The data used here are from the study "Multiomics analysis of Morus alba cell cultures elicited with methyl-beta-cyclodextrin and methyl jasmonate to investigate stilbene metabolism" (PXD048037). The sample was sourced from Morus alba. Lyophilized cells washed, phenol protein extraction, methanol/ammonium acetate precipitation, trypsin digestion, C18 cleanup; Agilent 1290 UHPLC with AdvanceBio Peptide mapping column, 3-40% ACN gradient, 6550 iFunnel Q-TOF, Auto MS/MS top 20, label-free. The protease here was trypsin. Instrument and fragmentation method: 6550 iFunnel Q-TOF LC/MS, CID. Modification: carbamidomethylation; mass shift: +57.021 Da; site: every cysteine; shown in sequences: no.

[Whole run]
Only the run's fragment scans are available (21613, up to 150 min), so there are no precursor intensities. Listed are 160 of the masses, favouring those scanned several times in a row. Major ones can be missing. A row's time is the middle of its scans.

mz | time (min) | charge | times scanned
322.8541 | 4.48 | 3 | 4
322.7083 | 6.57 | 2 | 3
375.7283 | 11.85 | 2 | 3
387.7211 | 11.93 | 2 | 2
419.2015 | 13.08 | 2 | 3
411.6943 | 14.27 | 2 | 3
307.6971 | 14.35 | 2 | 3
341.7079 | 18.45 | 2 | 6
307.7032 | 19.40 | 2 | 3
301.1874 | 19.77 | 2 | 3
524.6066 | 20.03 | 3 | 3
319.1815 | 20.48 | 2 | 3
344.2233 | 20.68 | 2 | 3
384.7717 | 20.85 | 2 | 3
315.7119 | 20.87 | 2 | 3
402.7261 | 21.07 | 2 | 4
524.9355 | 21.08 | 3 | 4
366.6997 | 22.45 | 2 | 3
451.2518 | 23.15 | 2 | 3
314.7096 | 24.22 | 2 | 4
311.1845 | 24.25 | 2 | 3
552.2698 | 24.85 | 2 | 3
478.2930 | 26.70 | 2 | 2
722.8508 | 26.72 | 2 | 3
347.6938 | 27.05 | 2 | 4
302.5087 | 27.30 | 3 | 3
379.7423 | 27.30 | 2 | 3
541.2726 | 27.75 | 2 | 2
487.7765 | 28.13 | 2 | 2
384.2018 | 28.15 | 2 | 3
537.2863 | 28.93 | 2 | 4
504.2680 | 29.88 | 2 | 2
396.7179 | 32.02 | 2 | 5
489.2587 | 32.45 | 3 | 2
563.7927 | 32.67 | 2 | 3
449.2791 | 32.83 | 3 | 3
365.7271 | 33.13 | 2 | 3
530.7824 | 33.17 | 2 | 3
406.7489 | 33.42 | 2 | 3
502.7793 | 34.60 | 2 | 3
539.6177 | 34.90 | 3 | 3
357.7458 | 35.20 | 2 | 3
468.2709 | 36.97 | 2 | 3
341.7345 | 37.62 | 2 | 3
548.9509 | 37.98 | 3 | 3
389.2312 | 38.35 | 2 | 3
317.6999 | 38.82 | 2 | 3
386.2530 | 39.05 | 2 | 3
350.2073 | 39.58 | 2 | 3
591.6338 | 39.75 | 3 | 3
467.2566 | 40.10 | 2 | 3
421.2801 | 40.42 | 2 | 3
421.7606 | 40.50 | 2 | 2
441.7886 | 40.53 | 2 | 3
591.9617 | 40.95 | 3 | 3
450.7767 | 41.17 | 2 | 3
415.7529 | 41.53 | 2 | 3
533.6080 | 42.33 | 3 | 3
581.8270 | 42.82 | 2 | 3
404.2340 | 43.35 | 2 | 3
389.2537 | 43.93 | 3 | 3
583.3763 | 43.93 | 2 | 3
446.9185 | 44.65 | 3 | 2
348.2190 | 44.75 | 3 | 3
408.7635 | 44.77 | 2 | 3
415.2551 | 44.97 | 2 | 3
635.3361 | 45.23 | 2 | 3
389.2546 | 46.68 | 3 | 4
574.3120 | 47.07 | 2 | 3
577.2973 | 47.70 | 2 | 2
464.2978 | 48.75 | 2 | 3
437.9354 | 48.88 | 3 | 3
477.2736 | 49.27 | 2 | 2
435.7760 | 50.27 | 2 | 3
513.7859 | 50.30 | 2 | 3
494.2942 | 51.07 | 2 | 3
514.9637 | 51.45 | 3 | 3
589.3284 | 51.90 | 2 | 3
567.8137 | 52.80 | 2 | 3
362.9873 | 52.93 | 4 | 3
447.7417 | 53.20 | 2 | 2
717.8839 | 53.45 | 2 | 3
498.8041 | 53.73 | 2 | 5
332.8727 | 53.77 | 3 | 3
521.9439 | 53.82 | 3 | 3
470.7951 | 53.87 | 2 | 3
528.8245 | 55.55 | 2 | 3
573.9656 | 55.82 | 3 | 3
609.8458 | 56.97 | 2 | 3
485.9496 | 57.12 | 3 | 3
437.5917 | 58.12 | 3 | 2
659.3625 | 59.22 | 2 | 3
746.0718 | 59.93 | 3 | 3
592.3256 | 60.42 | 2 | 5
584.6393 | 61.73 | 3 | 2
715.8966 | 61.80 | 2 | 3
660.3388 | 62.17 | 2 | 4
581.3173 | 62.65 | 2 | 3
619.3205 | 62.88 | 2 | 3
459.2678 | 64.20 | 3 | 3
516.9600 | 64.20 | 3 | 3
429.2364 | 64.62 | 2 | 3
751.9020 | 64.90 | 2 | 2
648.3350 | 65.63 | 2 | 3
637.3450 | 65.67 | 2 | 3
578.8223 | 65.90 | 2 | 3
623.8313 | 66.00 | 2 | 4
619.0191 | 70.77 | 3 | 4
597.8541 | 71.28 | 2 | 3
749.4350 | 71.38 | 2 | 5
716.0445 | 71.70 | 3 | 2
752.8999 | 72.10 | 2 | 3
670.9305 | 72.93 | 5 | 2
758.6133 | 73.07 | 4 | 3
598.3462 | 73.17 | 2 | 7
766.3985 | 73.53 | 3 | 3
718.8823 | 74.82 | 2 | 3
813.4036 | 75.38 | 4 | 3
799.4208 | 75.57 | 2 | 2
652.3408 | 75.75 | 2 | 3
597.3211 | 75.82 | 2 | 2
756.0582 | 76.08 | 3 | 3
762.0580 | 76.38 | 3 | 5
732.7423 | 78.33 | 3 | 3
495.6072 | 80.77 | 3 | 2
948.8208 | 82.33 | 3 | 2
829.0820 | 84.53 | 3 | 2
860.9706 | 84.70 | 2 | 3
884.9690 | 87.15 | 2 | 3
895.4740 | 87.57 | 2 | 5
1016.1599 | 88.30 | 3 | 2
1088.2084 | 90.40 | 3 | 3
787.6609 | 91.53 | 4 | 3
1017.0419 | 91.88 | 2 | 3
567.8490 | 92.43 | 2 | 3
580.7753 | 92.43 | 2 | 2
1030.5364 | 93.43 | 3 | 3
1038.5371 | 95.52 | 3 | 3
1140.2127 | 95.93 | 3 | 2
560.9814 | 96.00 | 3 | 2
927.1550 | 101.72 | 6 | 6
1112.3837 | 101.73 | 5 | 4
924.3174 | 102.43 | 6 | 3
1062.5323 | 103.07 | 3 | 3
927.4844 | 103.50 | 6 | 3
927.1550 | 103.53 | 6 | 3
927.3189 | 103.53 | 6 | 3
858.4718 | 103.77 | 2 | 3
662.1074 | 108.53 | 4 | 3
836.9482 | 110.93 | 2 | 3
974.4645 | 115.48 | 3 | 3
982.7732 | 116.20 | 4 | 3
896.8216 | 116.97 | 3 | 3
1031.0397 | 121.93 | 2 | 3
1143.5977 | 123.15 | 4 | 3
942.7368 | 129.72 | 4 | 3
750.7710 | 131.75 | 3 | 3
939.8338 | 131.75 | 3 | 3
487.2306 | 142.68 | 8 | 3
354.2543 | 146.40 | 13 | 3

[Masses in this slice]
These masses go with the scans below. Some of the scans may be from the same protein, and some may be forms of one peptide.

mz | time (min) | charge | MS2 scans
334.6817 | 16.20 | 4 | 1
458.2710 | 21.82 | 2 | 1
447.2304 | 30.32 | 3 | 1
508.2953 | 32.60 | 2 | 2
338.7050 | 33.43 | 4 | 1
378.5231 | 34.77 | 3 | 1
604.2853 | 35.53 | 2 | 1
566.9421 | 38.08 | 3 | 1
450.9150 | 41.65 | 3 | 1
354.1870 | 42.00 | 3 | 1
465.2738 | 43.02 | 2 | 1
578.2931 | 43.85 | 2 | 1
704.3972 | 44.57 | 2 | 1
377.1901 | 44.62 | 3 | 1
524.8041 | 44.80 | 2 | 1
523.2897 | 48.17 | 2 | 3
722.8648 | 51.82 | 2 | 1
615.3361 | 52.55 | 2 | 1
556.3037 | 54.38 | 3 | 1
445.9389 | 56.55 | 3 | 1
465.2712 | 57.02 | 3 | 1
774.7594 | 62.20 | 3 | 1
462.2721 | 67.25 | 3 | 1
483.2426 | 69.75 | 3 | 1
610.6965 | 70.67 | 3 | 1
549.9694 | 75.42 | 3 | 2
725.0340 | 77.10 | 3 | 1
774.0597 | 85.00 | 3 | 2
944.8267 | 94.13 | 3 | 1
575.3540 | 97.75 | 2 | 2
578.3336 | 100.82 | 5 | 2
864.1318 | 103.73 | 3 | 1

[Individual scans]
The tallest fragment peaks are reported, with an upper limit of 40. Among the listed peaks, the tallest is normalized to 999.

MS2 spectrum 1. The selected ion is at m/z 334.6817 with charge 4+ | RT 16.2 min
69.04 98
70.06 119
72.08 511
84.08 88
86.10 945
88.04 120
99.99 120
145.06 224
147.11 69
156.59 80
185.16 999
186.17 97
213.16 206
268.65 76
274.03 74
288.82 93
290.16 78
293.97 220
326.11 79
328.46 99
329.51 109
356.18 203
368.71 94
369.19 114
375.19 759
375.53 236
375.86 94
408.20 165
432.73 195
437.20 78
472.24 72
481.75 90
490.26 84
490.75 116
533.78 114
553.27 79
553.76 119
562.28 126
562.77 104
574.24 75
Fragment annotation:
147.11: y(1) +K
368.71: y(6)++
432.73: y(8)++ +AG
288.82: y(8)+++
490.26: y(9)++ +D
533.78: y(10)++ +S
356.18: y(10)+++
562.28: y(11)++ +G
375.19: y(11)+++
408.20: y(12)+++ +V
213.16: b(2) +LV
472.24: b(5) +GSD
369.19: b(8)++ +AGH
481.75: y(9)-NH3++
553.27: y(11)-H2O++
553.76: y(11)-NH3++
185.16: a(2)
145.06: int(GS)
72.08: imm. V
84.08: imm. K-NH3
86.10: imm. L/I
Matches:
  LVGSDAGHHLTTK (0.99)

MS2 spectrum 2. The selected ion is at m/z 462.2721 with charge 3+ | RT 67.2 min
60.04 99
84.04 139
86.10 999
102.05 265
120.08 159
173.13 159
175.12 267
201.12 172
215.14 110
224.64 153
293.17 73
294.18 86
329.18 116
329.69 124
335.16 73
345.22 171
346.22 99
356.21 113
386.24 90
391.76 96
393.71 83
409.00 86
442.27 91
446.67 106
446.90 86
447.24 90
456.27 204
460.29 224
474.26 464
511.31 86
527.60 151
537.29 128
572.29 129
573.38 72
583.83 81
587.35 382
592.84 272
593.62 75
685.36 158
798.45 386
Fragment annotation:
175.12: y(1) +R
345.22: y(3) +GI
474.26: y(4) +E
587.35: y(5) +L
294.18: y(5)++
511.31: y(9)++
592.84: y(10)++ +Y
201.12: b(2) +SL
572.29: b(5) +YHA
685.36: b(6) +L
798.45: b(7) +L
456.27: b(8)++ +L
583.83: y(10)-H2O++
60.04: a(1)
173.13: a(2)
356.21: int(LLE)
86.10: imm. L/I
102.05: imm. E
Matches:
  SLYHALLLEGIR (0.99)

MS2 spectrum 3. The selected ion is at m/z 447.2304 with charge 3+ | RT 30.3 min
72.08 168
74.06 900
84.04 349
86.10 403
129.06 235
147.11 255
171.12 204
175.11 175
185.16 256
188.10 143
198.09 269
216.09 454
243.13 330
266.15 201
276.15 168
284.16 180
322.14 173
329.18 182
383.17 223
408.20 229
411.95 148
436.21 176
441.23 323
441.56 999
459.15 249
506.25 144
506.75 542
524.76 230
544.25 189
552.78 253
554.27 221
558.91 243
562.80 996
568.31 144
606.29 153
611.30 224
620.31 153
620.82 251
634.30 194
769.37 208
Fragment annotation: -
Matches: no confident match

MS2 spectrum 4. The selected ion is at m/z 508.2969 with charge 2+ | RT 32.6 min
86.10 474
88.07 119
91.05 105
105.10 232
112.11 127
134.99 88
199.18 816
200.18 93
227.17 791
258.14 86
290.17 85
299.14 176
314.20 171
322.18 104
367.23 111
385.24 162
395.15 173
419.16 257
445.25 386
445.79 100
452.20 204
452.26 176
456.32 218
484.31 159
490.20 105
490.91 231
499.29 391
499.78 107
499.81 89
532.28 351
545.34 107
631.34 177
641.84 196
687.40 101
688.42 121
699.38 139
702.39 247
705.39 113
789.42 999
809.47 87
Fragment annotation:
445.25: y(4)
532.28: y(5) +S
631.34: y(6) +V
702.39: y(7) +A
789.42: y(8) +S
227.17: b(2) +LL
314.20: b(3) +S
385.24: b(4) +A
484.31: b(5) +V
367.23: b(4)-H2O
199.18: a(2)
499.29: precursor-H2O++
499.78: precursor-NH3++
258.14: int(SAV)
86.10: imm. L/I
Matches:
  LLSAVSGVNR (0.99)

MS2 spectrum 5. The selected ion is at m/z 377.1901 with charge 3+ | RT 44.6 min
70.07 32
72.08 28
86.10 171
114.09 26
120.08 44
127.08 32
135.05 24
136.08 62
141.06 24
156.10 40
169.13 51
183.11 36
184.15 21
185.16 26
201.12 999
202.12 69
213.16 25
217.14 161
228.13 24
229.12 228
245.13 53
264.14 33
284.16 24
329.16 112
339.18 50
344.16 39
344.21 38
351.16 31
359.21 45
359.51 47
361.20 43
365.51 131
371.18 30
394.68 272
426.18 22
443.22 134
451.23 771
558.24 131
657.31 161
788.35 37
Fragment annotation:
443.22: y(3) +HMR
558.24: y(4) +D
657.31: y(5) +V
329.16: y(5)++
788.35: y(6) +M
394.68: y(6)++
451.23: y(7)++ +I
229.12: b(2) +DI
426.18: y(3)-NH3
201.12: a(2)
371.18: precursor-H2O+++
217.14: int(IM-CO)
245.13: int(IM)
72.08: imm. V
86.10: imm. L/I
Matches:
  DIIMVDHMR (0.99)

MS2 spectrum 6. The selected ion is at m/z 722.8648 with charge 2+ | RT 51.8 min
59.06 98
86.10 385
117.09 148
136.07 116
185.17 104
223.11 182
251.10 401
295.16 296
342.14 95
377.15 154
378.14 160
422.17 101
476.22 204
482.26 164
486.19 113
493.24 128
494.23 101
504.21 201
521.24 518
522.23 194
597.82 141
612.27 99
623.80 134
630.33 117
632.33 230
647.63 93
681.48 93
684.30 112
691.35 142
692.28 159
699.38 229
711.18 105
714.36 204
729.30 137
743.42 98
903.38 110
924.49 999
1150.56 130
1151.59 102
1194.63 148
Fragment annotation:
295.16: y(2) +LY
699.38: y(6)
924.49: y(8) +PQ
1194.63: y(11) +GNV
597.82: y(11)++
251.10: b(2) +SY
422.17: b(4) +GN
521.24: b(5) +V
1150.56: b(11)
632.33: b(12)++ +L
504.21: b(5)-NH3
223.11: a(2)
493.24: a(5)
714.36: precursor-NH3++
86.10: imm. L/I
136.07: imm. Y
Matches:
  SYGNVPQPHAVLY (0.99)

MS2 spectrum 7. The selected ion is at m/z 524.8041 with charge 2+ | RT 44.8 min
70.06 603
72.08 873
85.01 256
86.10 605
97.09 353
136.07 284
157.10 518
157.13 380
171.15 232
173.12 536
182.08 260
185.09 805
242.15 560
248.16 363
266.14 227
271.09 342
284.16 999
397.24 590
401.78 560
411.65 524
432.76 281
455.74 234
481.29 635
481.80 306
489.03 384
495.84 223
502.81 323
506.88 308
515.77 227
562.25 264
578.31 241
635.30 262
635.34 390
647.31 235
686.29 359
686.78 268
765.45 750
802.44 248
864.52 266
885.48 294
Fragment annotation:
248.16: y(2) +TK
765.45: y(6)
864.52: y(7) +V
432.76: y(7)++
481.29: y(8)++ +P
185.09: b(2) +SP
284.16: b(3) +V
397.24: b(4) +L
635.34: y(5)-NH3
885.48: b(8)-NH3
157.10: a(2)
242.15: int(LQ)
70.06: imm. P
72.08: imm. V
86.10: imm. L/I
Matches:
  SPVLQIYTK (0.98)

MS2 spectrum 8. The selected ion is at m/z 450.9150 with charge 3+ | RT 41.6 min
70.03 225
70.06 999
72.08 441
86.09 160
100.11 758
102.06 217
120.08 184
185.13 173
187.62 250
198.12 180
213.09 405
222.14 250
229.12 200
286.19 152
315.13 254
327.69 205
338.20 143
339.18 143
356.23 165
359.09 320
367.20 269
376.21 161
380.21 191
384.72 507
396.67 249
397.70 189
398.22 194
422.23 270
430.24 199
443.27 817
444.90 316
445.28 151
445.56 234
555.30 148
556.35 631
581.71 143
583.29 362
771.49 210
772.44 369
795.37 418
Fragment annotation:
443.27: y(3) +PK(+43.01)R
222.14: y(3)++
556.35: y(4) +L
384.72: y(6)++ +PD
398.22: b(3) +HFL
583.29: b(5) +AN
795.37: b(7) +PD
327.69: y(5)-NH3++
376.21: y(6)-NH3++
380.21: b(3)-H2O
555.30: a(5)
444.90: precursor-H2O+++
213.09: int(PD)
70.06: imm. P
86.09: imm. L/I
120.08: imm. F
Matches:
  HFLANPDLPK(+43.01)R (0.40)

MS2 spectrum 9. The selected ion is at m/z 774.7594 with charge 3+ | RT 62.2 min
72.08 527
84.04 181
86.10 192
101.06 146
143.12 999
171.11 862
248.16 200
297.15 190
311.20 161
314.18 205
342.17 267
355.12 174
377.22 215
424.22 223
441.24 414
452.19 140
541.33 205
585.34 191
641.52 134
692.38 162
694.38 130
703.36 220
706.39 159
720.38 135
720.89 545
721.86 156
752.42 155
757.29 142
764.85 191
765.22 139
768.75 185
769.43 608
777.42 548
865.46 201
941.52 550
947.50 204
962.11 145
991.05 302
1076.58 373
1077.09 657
Fragment annotation:
248.16: y(2) +TK
703.36: y(6)
692.38: y(13)++
720.89: y(14)++ +G
777.42: y(15)++ +I
941.52: y(18)++ +NTI
991.05: y(19)++ +V
1076.58: y(21)++ +GN
171.11: b(2) +AV
441.24: b(5) +GNV
769.43: b(8) +NTI
424.22: b(5)-NH3
865.46: b(9)-NH3
143.12: a(2)
768.75: precursor-H2O+++
72.08: imm. V
86.10: imm. L/I
Matches:
  AVGNVNTIIGPALVGKDPTEQTK (0.90)

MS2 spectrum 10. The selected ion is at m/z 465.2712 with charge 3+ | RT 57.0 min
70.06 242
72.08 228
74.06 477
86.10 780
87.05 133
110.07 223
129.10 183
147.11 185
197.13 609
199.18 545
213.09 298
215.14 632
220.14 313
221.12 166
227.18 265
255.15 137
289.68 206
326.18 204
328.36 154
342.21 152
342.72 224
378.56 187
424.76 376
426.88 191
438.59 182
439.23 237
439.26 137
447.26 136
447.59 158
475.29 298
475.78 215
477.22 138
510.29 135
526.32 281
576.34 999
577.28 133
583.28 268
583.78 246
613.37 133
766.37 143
Fragment annotation:
213.09: y(2) +GH
326.18: y(3) +L
439.26: y(4) +L
220.14: y(4)++
510.29: y(5) +A
424.76: y(8)++ +KPL
475.29: y(9)++ +T
576.34: y(11)++ +TT
215.14: a(2)
70.06: imm. P
74.06: imm. T
86.10: imm. L/I
110.07: imm. H
Matches:
  EITTTKPLALLGH (0.45)

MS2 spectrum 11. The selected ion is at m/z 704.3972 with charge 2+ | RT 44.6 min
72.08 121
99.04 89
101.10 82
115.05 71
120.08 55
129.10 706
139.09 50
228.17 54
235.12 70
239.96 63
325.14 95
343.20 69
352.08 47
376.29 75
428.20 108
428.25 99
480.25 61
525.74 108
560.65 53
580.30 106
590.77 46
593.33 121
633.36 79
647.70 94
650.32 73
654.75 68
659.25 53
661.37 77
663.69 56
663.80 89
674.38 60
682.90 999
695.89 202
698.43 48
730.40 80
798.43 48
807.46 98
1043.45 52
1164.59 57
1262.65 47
Fragment annotation:
480.25: y(4)
593.33: y(5) +L
807.46: y(7) +TL
228.17: b(2) +VK
343.20: b(3) +D
72.08: imm. V
120.08: imm. F
Matches:
  VKDEKTLLFGEK isolated at M+1 (0.70)

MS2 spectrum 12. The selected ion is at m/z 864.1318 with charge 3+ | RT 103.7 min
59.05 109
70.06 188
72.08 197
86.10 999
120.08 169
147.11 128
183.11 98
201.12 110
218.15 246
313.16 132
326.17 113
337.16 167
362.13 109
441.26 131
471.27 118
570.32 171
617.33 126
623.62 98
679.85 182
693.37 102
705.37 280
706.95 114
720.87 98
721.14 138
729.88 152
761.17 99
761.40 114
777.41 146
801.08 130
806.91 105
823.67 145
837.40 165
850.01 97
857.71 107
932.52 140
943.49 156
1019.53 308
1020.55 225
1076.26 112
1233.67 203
Fragment annotation:
147.11: y(1) +K
218.15: y(2) +A
705.37: y(7)
932.52: y(9) +NL
1019.53: y(10) +S
1233.67: y(12) +TI
617.33: y(12)++
471.27: b(3) +K(+43.01)WL
729.88: b(14)++
943.49: b(18)++
201.12: y(2)-NH3
570.32: b(11)-H2O++
720.87: b(14)-H2O++
777.41: b(15)-H2O++
86.10: imm. L/I
Matches:
  K(+43.01)WLLGGTSALSEATISNLADTLSAK (0.35)

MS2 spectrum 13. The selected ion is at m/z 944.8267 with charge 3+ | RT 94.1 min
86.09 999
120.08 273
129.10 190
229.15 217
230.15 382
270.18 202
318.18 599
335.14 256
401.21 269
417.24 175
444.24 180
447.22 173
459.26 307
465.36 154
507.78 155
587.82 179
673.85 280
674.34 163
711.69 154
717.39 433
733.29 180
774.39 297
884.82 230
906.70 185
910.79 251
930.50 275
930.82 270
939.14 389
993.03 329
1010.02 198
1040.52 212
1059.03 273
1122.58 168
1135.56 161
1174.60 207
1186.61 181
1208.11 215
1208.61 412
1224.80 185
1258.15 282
Fragment annotation:
459.26: y(5)
774.39: y(8) +TVD
1059.03: y(20)++
1208.61: y(23)++ +EGL
1258.15: y(24)++ +V
318.18: b(3) +FGI
1135.56: y(22)-NH3++
939.14: precursor-NH3+++
444.24: int(KTVD)
86.09: imm. L/I
120.08: imm. F
Matches:
  FGIVEGLM(+15.99)TTVHS(+27.99)ITATQKTVDGPSAK (0.10)
  FGIVEGLM(+15.99)TTVHSITAT(+27.99)QKTVDGPSAK (0.05)
  FGIVEGLM(+15.99)TTVHSIT(+27.99)ATQKTVDGPSAK (0.05)
  FGIVEGLM(+15.99)T(+27.99)TVHSITATQKTVDGPSAK (0.05)
These differ only in where the modification sits.

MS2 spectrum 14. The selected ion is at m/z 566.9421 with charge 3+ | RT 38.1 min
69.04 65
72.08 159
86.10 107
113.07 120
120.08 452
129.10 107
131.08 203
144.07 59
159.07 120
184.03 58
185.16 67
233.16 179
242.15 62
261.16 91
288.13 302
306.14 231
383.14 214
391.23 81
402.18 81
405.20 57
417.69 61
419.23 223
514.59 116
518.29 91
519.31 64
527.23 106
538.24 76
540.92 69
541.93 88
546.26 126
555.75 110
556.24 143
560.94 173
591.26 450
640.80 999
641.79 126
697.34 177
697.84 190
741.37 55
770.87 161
Fragment annotation:
261.16: y(2) +NK
131.08: y(2)++
527.23: y(9)++
555.75: y(10)++ +G
591.26: y(11)++ +A
640.80: y(12)++ +V
697.34: y(13)++ +I
770.87: y(14)++ +F
159.07: b(2) +GT
306.14: b(3) +F
419.23: b(4) +I
518.29: b(5) +V
129.10: y(1)-H2O
288.13: b(3)-H2O
560.94: precursor-H2O+++
72.08: imm. V
86.10: imm. L/I
120.08: imm. F
556.24: y(10)++ isotope
697.84: y(13)++ isotope
Matches:
  GTFIVAGGYDREDGNK (0.90)

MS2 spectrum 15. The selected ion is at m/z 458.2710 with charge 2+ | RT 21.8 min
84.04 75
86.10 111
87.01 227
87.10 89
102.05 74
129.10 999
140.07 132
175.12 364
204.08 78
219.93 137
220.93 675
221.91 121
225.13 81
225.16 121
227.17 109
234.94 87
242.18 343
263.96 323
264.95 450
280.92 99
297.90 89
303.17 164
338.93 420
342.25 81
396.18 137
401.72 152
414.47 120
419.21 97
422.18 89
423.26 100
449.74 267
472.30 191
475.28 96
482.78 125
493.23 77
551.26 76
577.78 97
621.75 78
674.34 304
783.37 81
Fragment annotation:
175.12: y(1) +R
303.17: y(2) +Q
674.34: y(5) +EEL
242.18: b(2) +KI
225.16: b(2)-NH3
86.10: imm. L/I
Matches:
  KIEELQR (0.20)
  IKELEQR (0.05)
The fragments do not clearly separate these candidates.

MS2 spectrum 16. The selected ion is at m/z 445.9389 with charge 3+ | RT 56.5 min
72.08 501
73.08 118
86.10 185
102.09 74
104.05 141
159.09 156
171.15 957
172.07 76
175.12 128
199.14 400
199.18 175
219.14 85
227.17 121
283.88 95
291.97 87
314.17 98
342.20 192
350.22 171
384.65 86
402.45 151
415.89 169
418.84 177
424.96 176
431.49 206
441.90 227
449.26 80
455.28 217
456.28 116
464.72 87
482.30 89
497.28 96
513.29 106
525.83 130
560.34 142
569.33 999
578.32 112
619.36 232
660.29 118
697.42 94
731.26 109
Fragment annotation:
560.34: y(5)
455.28: y(8)++ +IVH
569.33: y(10)++ +DL
199.14: b(2) +VV
314.17: b(3) +D
171.15: a(2)
199.18: int(LI-CO)
227.17: int(LI)
342.20: int(DLI)
350.22: int(IVH)
72.08: imm. V
86.10: imm. L/I
Matches:
  VVDLIVHIAKTQ (0.85)

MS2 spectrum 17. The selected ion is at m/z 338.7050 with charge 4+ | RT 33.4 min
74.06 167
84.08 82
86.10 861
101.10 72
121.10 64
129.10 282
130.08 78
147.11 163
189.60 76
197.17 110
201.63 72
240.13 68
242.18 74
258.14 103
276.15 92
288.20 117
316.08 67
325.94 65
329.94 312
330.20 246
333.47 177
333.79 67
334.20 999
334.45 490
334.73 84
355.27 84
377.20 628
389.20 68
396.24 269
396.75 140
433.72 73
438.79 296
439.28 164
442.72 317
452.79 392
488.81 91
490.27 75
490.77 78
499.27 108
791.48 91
Fragment annotation:
147.11: y(1) +K
276.15: y(2) +E
377.20: y(3) +T
442.72: y(8)++
499.27: y(9)++ +L
242.18: b(2) +KL
355.27: b(3) +I
791.48: b(7)
396.24: b(7)++
452.79: b(8)++ +I
129.10: y(1)-H2O
130.08: y(1)-NH3
258.14: y(2)-H2O
433.72: y(8)-H2O++
490.27: y(9)-H2O++
334.20: precursor-H2O++++
334.45: precursor-NH3++++
74.06: imm. T
86.10: imm. L/I
490.77: y(9)-H2O++ isotope
Matches:
  KLILAHDIATEK (0.99)

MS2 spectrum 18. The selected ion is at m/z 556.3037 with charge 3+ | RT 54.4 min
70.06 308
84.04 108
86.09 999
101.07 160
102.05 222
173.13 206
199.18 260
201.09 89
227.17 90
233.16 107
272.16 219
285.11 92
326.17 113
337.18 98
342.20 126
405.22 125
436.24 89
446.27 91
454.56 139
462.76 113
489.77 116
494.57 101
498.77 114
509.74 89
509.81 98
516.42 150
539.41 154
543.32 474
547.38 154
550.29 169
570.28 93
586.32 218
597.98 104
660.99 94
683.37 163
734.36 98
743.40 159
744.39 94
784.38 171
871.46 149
Fragment annotation:
446.27: y(4)
543.32: y(5) +P
272.16: y(5)++
743.40: y(7) +AE
871.46: y(8) +Q
436.24: y(8)++
227.17: b(2) +LI
586.32: b(6)
683.37: b(7) +P
199.18: a(2)
201.09: int(AE)
70.06: imm. P
84.04: imm. E-H2O
86.09: imm. L/I
101.07: imm. Q
Matches:
  LIGSTNPLQAEPGTIR (0.90)

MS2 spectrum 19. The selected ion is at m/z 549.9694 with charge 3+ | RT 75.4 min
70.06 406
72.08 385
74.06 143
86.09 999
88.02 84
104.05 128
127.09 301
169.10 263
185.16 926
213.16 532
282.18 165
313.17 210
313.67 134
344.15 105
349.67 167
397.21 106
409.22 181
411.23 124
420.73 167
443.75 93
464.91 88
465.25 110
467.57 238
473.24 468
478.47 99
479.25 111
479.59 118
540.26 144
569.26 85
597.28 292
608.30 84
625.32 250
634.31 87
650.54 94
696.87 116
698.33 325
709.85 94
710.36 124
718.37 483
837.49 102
Fragment annotation:
540.26: y(4)
597.28: y(5) +G
698.33: y(6) +T
349.67: y(6)++
718.37: y(13)++
479.25: y(13)+++
213.16: b(2) +VL
837.49: b(8)
397.21: y(7)-H2O++
709.85: y(13)-NH3++
185.16: a(2)
70.06: imm. P
72.08: imm. V
86.09: imm. L/I
104.05: imm. M
479.59: y(13)+++ isotope
710.36: y(13)-NH3++ isotope
Matches:
  VLPS(+27.99)LNGKLTGM(+15.99)AFR (0.30)
  VLPSLNGK(+27.99)LTGM(+15.99)AFR (0.05)
These differ only in where the modification sits.

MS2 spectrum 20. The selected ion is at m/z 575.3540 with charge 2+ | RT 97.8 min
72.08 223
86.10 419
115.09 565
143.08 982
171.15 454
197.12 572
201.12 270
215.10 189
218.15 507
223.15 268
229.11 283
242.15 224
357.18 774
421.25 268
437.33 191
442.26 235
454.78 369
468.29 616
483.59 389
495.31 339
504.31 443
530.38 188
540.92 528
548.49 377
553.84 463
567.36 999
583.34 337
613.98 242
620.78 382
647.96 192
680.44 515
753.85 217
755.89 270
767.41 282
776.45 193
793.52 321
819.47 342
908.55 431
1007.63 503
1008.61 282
Fragment annotation:
218.15: y(2) +AK
468.29: y(4) +HI
567.36: y(5) +V
680.44: y(6) +I
793.52: y(7) +L
908.55: y(8) +D
454.78: y(8)++
1007.63: y(9) +V
504.31: y(9)++
143.08: b(1) +(+43.01)-V
242.15: b(2) +V
357.18: b(3) +D
583.34: b(5) +LI
819.47: b(7) +VH
201.12: y(2)-NH3
495.31: y(9)-H2O++
115.09: a(1)
215.10: int(VD)
72.08: imm. V
86.10: imm. L/I
Matches:
  (+43.01)-VVDLIVHIAK (0.90)

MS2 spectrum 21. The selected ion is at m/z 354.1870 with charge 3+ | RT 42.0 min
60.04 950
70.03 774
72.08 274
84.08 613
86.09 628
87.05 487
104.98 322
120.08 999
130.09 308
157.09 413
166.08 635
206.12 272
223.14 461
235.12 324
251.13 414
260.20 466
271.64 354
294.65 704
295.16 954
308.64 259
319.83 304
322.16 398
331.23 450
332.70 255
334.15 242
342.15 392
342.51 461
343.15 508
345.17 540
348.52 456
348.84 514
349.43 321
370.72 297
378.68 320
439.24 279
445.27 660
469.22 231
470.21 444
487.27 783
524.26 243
Fragment annotation: -
Matches: no peptide assigned

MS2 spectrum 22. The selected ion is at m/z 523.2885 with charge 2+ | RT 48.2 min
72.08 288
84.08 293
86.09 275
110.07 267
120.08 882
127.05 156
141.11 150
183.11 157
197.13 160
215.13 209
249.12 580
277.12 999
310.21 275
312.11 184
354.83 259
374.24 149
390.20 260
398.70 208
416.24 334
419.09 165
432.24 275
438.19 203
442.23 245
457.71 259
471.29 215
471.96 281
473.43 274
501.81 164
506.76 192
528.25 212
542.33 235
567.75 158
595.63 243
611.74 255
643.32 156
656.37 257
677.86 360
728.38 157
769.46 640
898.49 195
Fragment annotation:
374.24: y(3) +LNK
471.29: y(4) +P
542.33: y(5) +A
656.37: y(6) +N
769.46: y(7) +L
898.49: y(8) +E
277.12: b(2) +FE
390.20: b(3) +L
249.12: a(2)
84.08: imm. K-NH3
86.09: imm. L/I
120.08: imm. F
Matches:
  FELNAPLNK (0.99)

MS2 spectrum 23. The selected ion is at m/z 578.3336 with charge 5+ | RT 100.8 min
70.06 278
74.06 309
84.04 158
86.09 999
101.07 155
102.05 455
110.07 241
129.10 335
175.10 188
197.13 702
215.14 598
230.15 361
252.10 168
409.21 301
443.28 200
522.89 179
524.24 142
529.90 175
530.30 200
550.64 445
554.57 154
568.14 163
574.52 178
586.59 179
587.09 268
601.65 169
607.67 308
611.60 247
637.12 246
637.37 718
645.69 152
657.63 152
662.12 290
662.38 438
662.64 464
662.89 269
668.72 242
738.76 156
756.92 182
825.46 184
Fragment annotation:
74.06: y(1)++ +K
756.92: y(13)++
825.46: y(14)++ +H
550.64: y(14)+++
738.76: y(20)+++
668.72: b(19)+++
129.10: y(1)-H2O
102.05: a(1)
215.14: a(2)
70.06: imm. P
84.04: imm. E-H2O
86.09: imm. L/I
110.07: imm. H
Matches:
  EITTTKPLALLGHGITDIEVHFLQIK (0.60)

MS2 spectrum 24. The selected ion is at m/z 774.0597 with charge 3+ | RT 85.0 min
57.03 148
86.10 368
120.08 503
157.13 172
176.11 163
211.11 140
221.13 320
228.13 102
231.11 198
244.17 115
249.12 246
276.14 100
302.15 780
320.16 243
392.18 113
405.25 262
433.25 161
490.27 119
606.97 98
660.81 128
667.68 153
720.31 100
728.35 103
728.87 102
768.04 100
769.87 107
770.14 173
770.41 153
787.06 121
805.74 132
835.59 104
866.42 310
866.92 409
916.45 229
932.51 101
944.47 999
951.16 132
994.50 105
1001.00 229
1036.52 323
Fragment annotation:
728.35: y(12)++
866.42: y(14)++ +YL
944.47: y(16)++ +GV
1001.00: y(17)++ +I
667.68: y(17)+++
1036.52: y(18)++ +A
249.12: b(2) +FT
320.16: b(3) +A
433.25: b(4) +I
490.27: b(5) +G
994.50: b(18)++
231.11: b(2)-H2O
302.15: b(3)-H2O
221.13: a(2)
405.25: a(4)
768.04: precursor-H2O+++
392.18: int(YLD)
86.10: imm. L/I
120.08: imm. F
866.92: y(14)++ isotope
Matches:
  FTAIGVYLDSEAVNHLEQWK (0.90)

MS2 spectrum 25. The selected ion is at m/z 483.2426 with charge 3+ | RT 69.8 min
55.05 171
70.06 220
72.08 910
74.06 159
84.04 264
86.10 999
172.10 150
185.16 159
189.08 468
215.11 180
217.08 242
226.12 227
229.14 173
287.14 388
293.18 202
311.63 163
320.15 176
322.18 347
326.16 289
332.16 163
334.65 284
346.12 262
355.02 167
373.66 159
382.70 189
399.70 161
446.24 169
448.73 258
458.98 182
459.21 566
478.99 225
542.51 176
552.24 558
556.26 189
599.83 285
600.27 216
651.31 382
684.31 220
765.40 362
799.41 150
Fragment annotation:
322.18: y(2) +FR
552.24: y(4) +N(+0.98)D
651.31: y(5) +V
326.16: y(5)++
382.70: y(6)++ +I
217.08: b(2) +TD
346.12: b(3) +E
459.21: b(4) +I
556.26: b(5) +P
684.31: b(6) +Q
74.06: a(1)
189.08: a(2)
70.06: imm. P
72.08: imm. V
86.10: imm. L/I
Matches:
  TDEIPQIVN(+0.98)DFR (0.95)

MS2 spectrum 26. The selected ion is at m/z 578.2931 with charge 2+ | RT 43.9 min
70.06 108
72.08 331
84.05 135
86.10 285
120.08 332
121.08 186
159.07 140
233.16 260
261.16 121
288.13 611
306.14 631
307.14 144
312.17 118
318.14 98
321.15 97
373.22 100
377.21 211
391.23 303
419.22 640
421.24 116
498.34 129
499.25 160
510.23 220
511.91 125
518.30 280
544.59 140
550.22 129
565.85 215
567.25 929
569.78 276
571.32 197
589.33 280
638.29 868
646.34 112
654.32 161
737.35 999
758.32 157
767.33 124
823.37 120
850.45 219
Against scan 14, this peptide measures about 543.23 Da lighter. Shared peaks include scan 14's b(2), b(3), b(4) and b(5). Shifted by that mass, divided by the ion's charge: that scan's y(14)++ to 499.25 (y(9)++ here).
Fragment annotation:
510.23: y(4)
567.25: y(5) +G
638.29: y(6) +A
737.35: y(7) +V
850.45: y(8) +I
499.25: y(9)++ +F
159.07: b(2) +GT
306.14: b(3) +F
419.22: b(4) +I
518.30: b(5) +V
589.33: b(6) +A
646.34: b(7) +G
550.22: y(5)-NH3
288.13: b(3)-H2O
571.32: b(6)-H2O
391.23: a(4)
569.78: precursor-NH3++
233.16: int(FI-CO)
261.16: int(FI)
72.08: imm. V
86.10: imm. L/I
120.08: imm. F
Matches:
  GTFIVAGGYDR (0.99)

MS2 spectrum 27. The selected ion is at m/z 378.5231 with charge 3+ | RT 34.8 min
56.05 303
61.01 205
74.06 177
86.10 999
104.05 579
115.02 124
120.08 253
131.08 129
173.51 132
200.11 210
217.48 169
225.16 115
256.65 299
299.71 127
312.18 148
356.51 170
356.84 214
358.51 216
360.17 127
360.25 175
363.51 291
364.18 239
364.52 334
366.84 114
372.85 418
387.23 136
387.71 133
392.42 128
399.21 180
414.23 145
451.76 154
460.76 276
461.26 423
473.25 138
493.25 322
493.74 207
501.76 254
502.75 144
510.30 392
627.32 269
Fragment annotation:
312.18: y(2) +HR
399.21: y(3) +S
200.11: y(3)++
256.65: y(4)++ +L
627.32: y(5) +D
387.71: y(6)++ +F
473.25: y(7)++ +K(+43.01)
501.76: y(8)++ +G
360.17: b(3) +MGK(+43.01)
493.25: y(8)-NH3++
372.85: precursor-NH3+++
86.10: imm. L/I
104.05: imm. M
120.08: imm. F
Matches:
  MGK(+43.01)FDLSHR (0.90)

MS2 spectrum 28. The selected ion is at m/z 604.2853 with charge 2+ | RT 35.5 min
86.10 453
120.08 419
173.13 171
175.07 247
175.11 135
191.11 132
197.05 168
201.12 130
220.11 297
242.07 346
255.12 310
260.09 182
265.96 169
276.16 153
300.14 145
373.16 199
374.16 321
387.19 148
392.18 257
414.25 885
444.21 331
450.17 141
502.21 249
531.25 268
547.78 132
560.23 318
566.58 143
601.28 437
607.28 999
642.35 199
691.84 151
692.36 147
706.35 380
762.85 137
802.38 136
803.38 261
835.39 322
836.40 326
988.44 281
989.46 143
Fragment annotation:
387.19: y(3) +PDR
444.21: y(4) +G
607.28: y(5) +Y
706.35: y(6) +V
835.39: y(7) +E
260.09: b(3) +DSG
373.16: b(4) +L
502.21: b(5) +E
601.28: b(6) +V
242.07: b(3)-H2O
392.18: int(EVY)
86.10: imm. L/I
836.40: y(7) isotope
Matches:
  DSGLEVYGPDR (0.99)

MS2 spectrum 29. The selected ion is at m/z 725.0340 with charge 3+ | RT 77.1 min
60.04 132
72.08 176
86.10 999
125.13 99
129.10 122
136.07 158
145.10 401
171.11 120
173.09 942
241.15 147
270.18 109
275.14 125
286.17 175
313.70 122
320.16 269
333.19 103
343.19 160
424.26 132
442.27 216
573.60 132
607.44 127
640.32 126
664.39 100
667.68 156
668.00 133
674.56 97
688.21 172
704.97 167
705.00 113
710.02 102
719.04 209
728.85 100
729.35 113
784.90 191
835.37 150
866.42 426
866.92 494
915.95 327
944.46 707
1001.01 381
Compared with scan 24, the neutral mass is about 147.08 Da lighter. Recurring here: scan 24's y(14)++, y(16)++ and y(17)++. Moved by the same mass: scan 24's b(3) to 173.09 (b(2) here), b(4) to 286.17 (b(3) here), b(5) to 343.19 (b(4) here).
Fragment annotation:
333.19: y(2) +WK
784.90: y(13)++
866.42: y(14)++ +Y
915.95: y(15)++ +V
944.46: y(16)++ +G
1001.01: y(17)++ +I
173.09: b(2) +TA
286.17: b(3) +I
343.19: b(4) +G
442.27: b(5) +V
424.26: b(5)-H2O
145.10: a(2)
719.04: precursor-H2O+++
171.11: int(IG)
320.16: int(GVY)
60.04: imm. S
72.08: imm. V
86.10: imm. L/I
136.07: imm. Y
866.92: y(14)++ isotope
Matches:
  TAIGVYLDSEAVNHLEQWK (0.90)

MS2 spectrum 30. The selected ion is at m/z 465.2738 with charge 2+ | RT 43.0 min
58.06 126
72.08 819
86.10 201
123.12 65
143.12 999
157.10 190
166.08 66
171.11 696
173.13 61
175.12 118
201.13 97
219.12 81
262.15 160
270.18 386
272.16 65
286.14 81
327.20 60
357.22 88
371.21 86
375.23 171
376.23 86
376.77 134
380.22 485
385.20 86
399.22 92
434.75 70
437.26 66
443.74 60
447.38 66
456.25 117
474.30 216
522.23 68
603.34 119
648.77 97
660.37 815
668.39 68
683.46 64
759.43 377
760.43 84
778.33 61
Fragment annotation:
175.12: y(1) +R
262.15: y(2) +S
375.23: y(3) +I
474.30: y(4) +V
603.34: y(5) +E
660.37: y(6) +G
759.43: y(7) +V
380.22: y(7)++
171.11: b(2) +GL
270.18: b(3) +V
327.20: b(4) +G
456.25: b(5) +E
668.39: b(7) +VI
357.22: y(3)-H2O
371.21: y(7)-H2O++
143.12: a(2)
157.10: int(VG)
286.14: int(VGE)
399.22: int(LVGE)
72.08: imm. V
86.10: imm. L/I
Matches:
  GLVGEVISR (0.99)

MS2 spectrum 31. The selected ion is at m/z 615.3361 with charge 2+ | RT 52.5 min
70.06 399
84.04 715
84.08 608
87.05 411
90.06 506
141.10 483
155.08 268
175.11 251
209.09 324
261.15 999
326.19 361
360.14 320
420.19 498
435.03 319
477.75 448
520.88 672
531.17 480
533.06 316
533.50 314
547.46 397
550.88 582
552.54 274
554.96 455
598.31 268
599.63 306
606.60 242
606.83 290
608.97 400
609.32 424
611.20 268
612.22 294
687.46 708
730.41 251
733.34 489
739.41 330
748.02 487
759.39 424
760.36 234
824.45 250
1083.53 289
Fragment annotation: -
Matches: unassigned

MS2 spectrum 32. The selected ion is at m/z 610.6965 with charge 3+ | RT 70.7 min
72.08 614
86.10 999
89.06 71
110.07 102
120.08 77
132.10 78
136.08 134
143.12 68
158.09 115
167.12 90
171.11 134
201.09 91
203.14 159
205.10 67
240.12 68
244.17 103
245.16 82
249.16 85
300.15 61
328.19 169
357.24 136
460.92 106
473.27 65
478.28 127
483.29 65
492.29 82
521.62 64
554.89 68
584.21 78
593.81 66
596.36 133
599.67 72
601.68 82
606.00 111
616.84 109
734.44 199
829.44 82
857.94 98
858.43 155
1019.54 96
Fragment annotation: -
Matches: no reliable match

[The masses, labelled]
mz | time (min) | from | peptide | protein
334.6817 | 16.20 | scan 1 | LVGSDAGHHLTTK | MPN domain-containing protein (W9S237)
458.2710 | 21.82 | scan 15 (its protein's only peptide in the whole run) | KIEELQR (only a guess) | Uncharacterized protein (W9QM80), if the peptide is right (rests on one peptide)
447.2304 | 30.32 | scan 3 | unassigned | -
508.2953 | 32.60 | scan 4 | LLSAVSGVNR | Putative plastid-lipid-associated protein 6 (W9RJ49)
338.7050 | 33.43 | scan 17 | KLILAHDIATEK | Pyruvate dehydrogenase E1 component subunit alpha (W9RNK6)
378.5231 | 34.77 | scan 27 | MGK(+43.01)FDLSHR | Putative 12-oxophytodienoate reductase 11 (W9S0R4)
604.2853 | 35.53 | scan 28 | DSGLEVYGPDR | Pyruvate dehydrogenase E1 component subunit alpha (W9RNK6)
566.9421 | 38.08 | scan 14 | GTFIVAGGYDREDGNK | Putative 12-oxophytodienoate reductase 11 (W9S0R4)
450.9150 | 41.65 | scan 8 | HFLANPDLPK(+43.01)R (only a guess) | Putative 12-oxophytodienoate reductase 11 (W9S0R4), if the peptide is right
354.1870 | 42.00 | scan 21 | unassigned | -
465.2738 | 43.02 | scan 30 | GLVGEVISR | Nucleoside diphosphate kinase (W9SFA4)
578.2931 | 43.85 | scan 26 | GTFIVAGGYDR | Putative 12-oxophytodienoate reductase 11 (W9S0R4)
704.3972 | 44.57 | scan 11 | VKDEKTLLFGEK isolated at M+1 (uncertain) | Glyceraldehyde-3-phosphate dehydrogenase (W9SF99), if the peptide is right
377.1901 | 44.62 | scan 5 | DIIMVDHMR | Adenosylhomocysteinase (W9R5W4)
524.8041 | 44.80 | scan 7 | SPVLQIYTK | MPN domain-containing protein (W9S237)
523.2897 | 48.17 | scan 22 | FELNAPLNK | Putative 12-oxophytodienoate reductase 11 (W9S0R4)
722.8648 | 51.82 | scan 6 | SYGNVPQPHAVLY | Putative 12-oxophytodienoate reductase 11 (W9S0R4)
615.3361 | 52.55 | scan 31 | unassigned | -
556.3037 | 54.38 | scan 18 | LIGSTNPLQAEPGTIR | Nucleoside diphosphate kinase (W9SFA4)
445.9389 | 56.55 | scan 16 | VVDLIVHIAKTQ | Glyceraldehyde-3-phosphate dehydrogenase (W9SF99)
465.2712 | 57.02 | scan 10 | EITTTKPLALLGH (only a guess) | CHI3, if the peptide is right
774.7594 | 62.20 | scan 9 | AVGNVNTIIGPALVGKDPTEQTK | phosphopyruvate hydratase (W9R689)
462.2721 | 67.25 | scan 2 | SLYHALLLEGIR | glucan endo-1,3-beta-D-glucosidase (W9SDZ3)
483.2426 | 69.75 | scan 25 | TDEIPQIVN(+0.98)DFR | Putative 12-oxophytodienoate reductase 11 (W9S0R4) (or a close relative)
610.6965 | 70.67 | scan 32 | unassigned | -
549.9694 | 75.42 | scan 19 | VLPS(+27.99)LNGKLTGM(+15.99)AFR (only a guess) | Glyceraldehyde-3-phosphate dehydrogenase (W9SF99), if the peptide is right
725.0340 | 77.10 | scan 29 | TAIGVYLDSEAVNHLEQWK | CHI3
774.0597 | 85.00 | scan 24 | FTAIGVYLDSEAVNHLEQWK | CHI3
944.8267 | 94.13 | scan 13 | FGIVEGLM(+15.99)TTVHS(+27.99)ITATQKTVDGPSAK (only a guess) | Glyceraldehyde-3-phosphate dehydrogenase (W9SF99), if the peptide is right
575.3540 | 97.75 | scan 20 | (+43.01)-VVDLIVHIAK | Glyceraldehyde-3-phosphate dehydrogenase (W9SF99)
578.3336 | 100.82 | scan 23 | EITTTKPLALLGHGITDIEVHFLQIK (uncertain) | CHI3, if the peptide is right
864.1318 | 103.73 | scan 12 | K(+43.01)WLLGGTSALSEATISNLADTLSAK (only a guess) | CHI3, if the peptide is right

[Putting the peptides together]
- Scans 1 and 7: 2 peptides of MPN domain-containing protein (L484_014870, W9S237, Morus notabilis). These scans cover residues 135-143 and 151-163 of its 195 residues.
- Scans 6, 14, 22, 25, 26 and 27: 6 peptides of Putative 12-oxophytodienoate reductase 11 (L484_014299, W9S0R4, Morus notabilis). These scans cover residues 18-26, 37-49, 155-166, 298-313 and 339-347 of its 372 residues. 1 of the peptides could also come from a close relative. Scan 8 may belong here too.
- Scans 16 and 20: 2 peptides of Glyceraldehyde-3-phosphate dehydrogenase (L484_006912, W9SF99, Morus notabilis). These scans cover residues 338-349 of its 349 residues. Scans 11, 13 and 19 may belong here too.
- Scans 17 and 28: 2 peptides of Pyruvate dehydrogenase E1 component subunit alpha (L484_027852, W9RNK6, Morus notabilis). These scans cover residues 256-267 and 306-316 of its 324 residues.
- Scans 18 and 30: 2 peptides of Nucleoside diphosphate kinase (L484_006917, W9SFA4, Morus notabilis). These scans cover residues 102-110 and 173-188 of its 235 residues.
- Scans 24 and 29: 2 peptides of Chalcone-flavonone isomerase family protein (CHI3, A0A0M4KLL4, Morus alba). These scans cover residues 42-61 of its 208 residues. Scans 10, 12 and 23 may belong here too.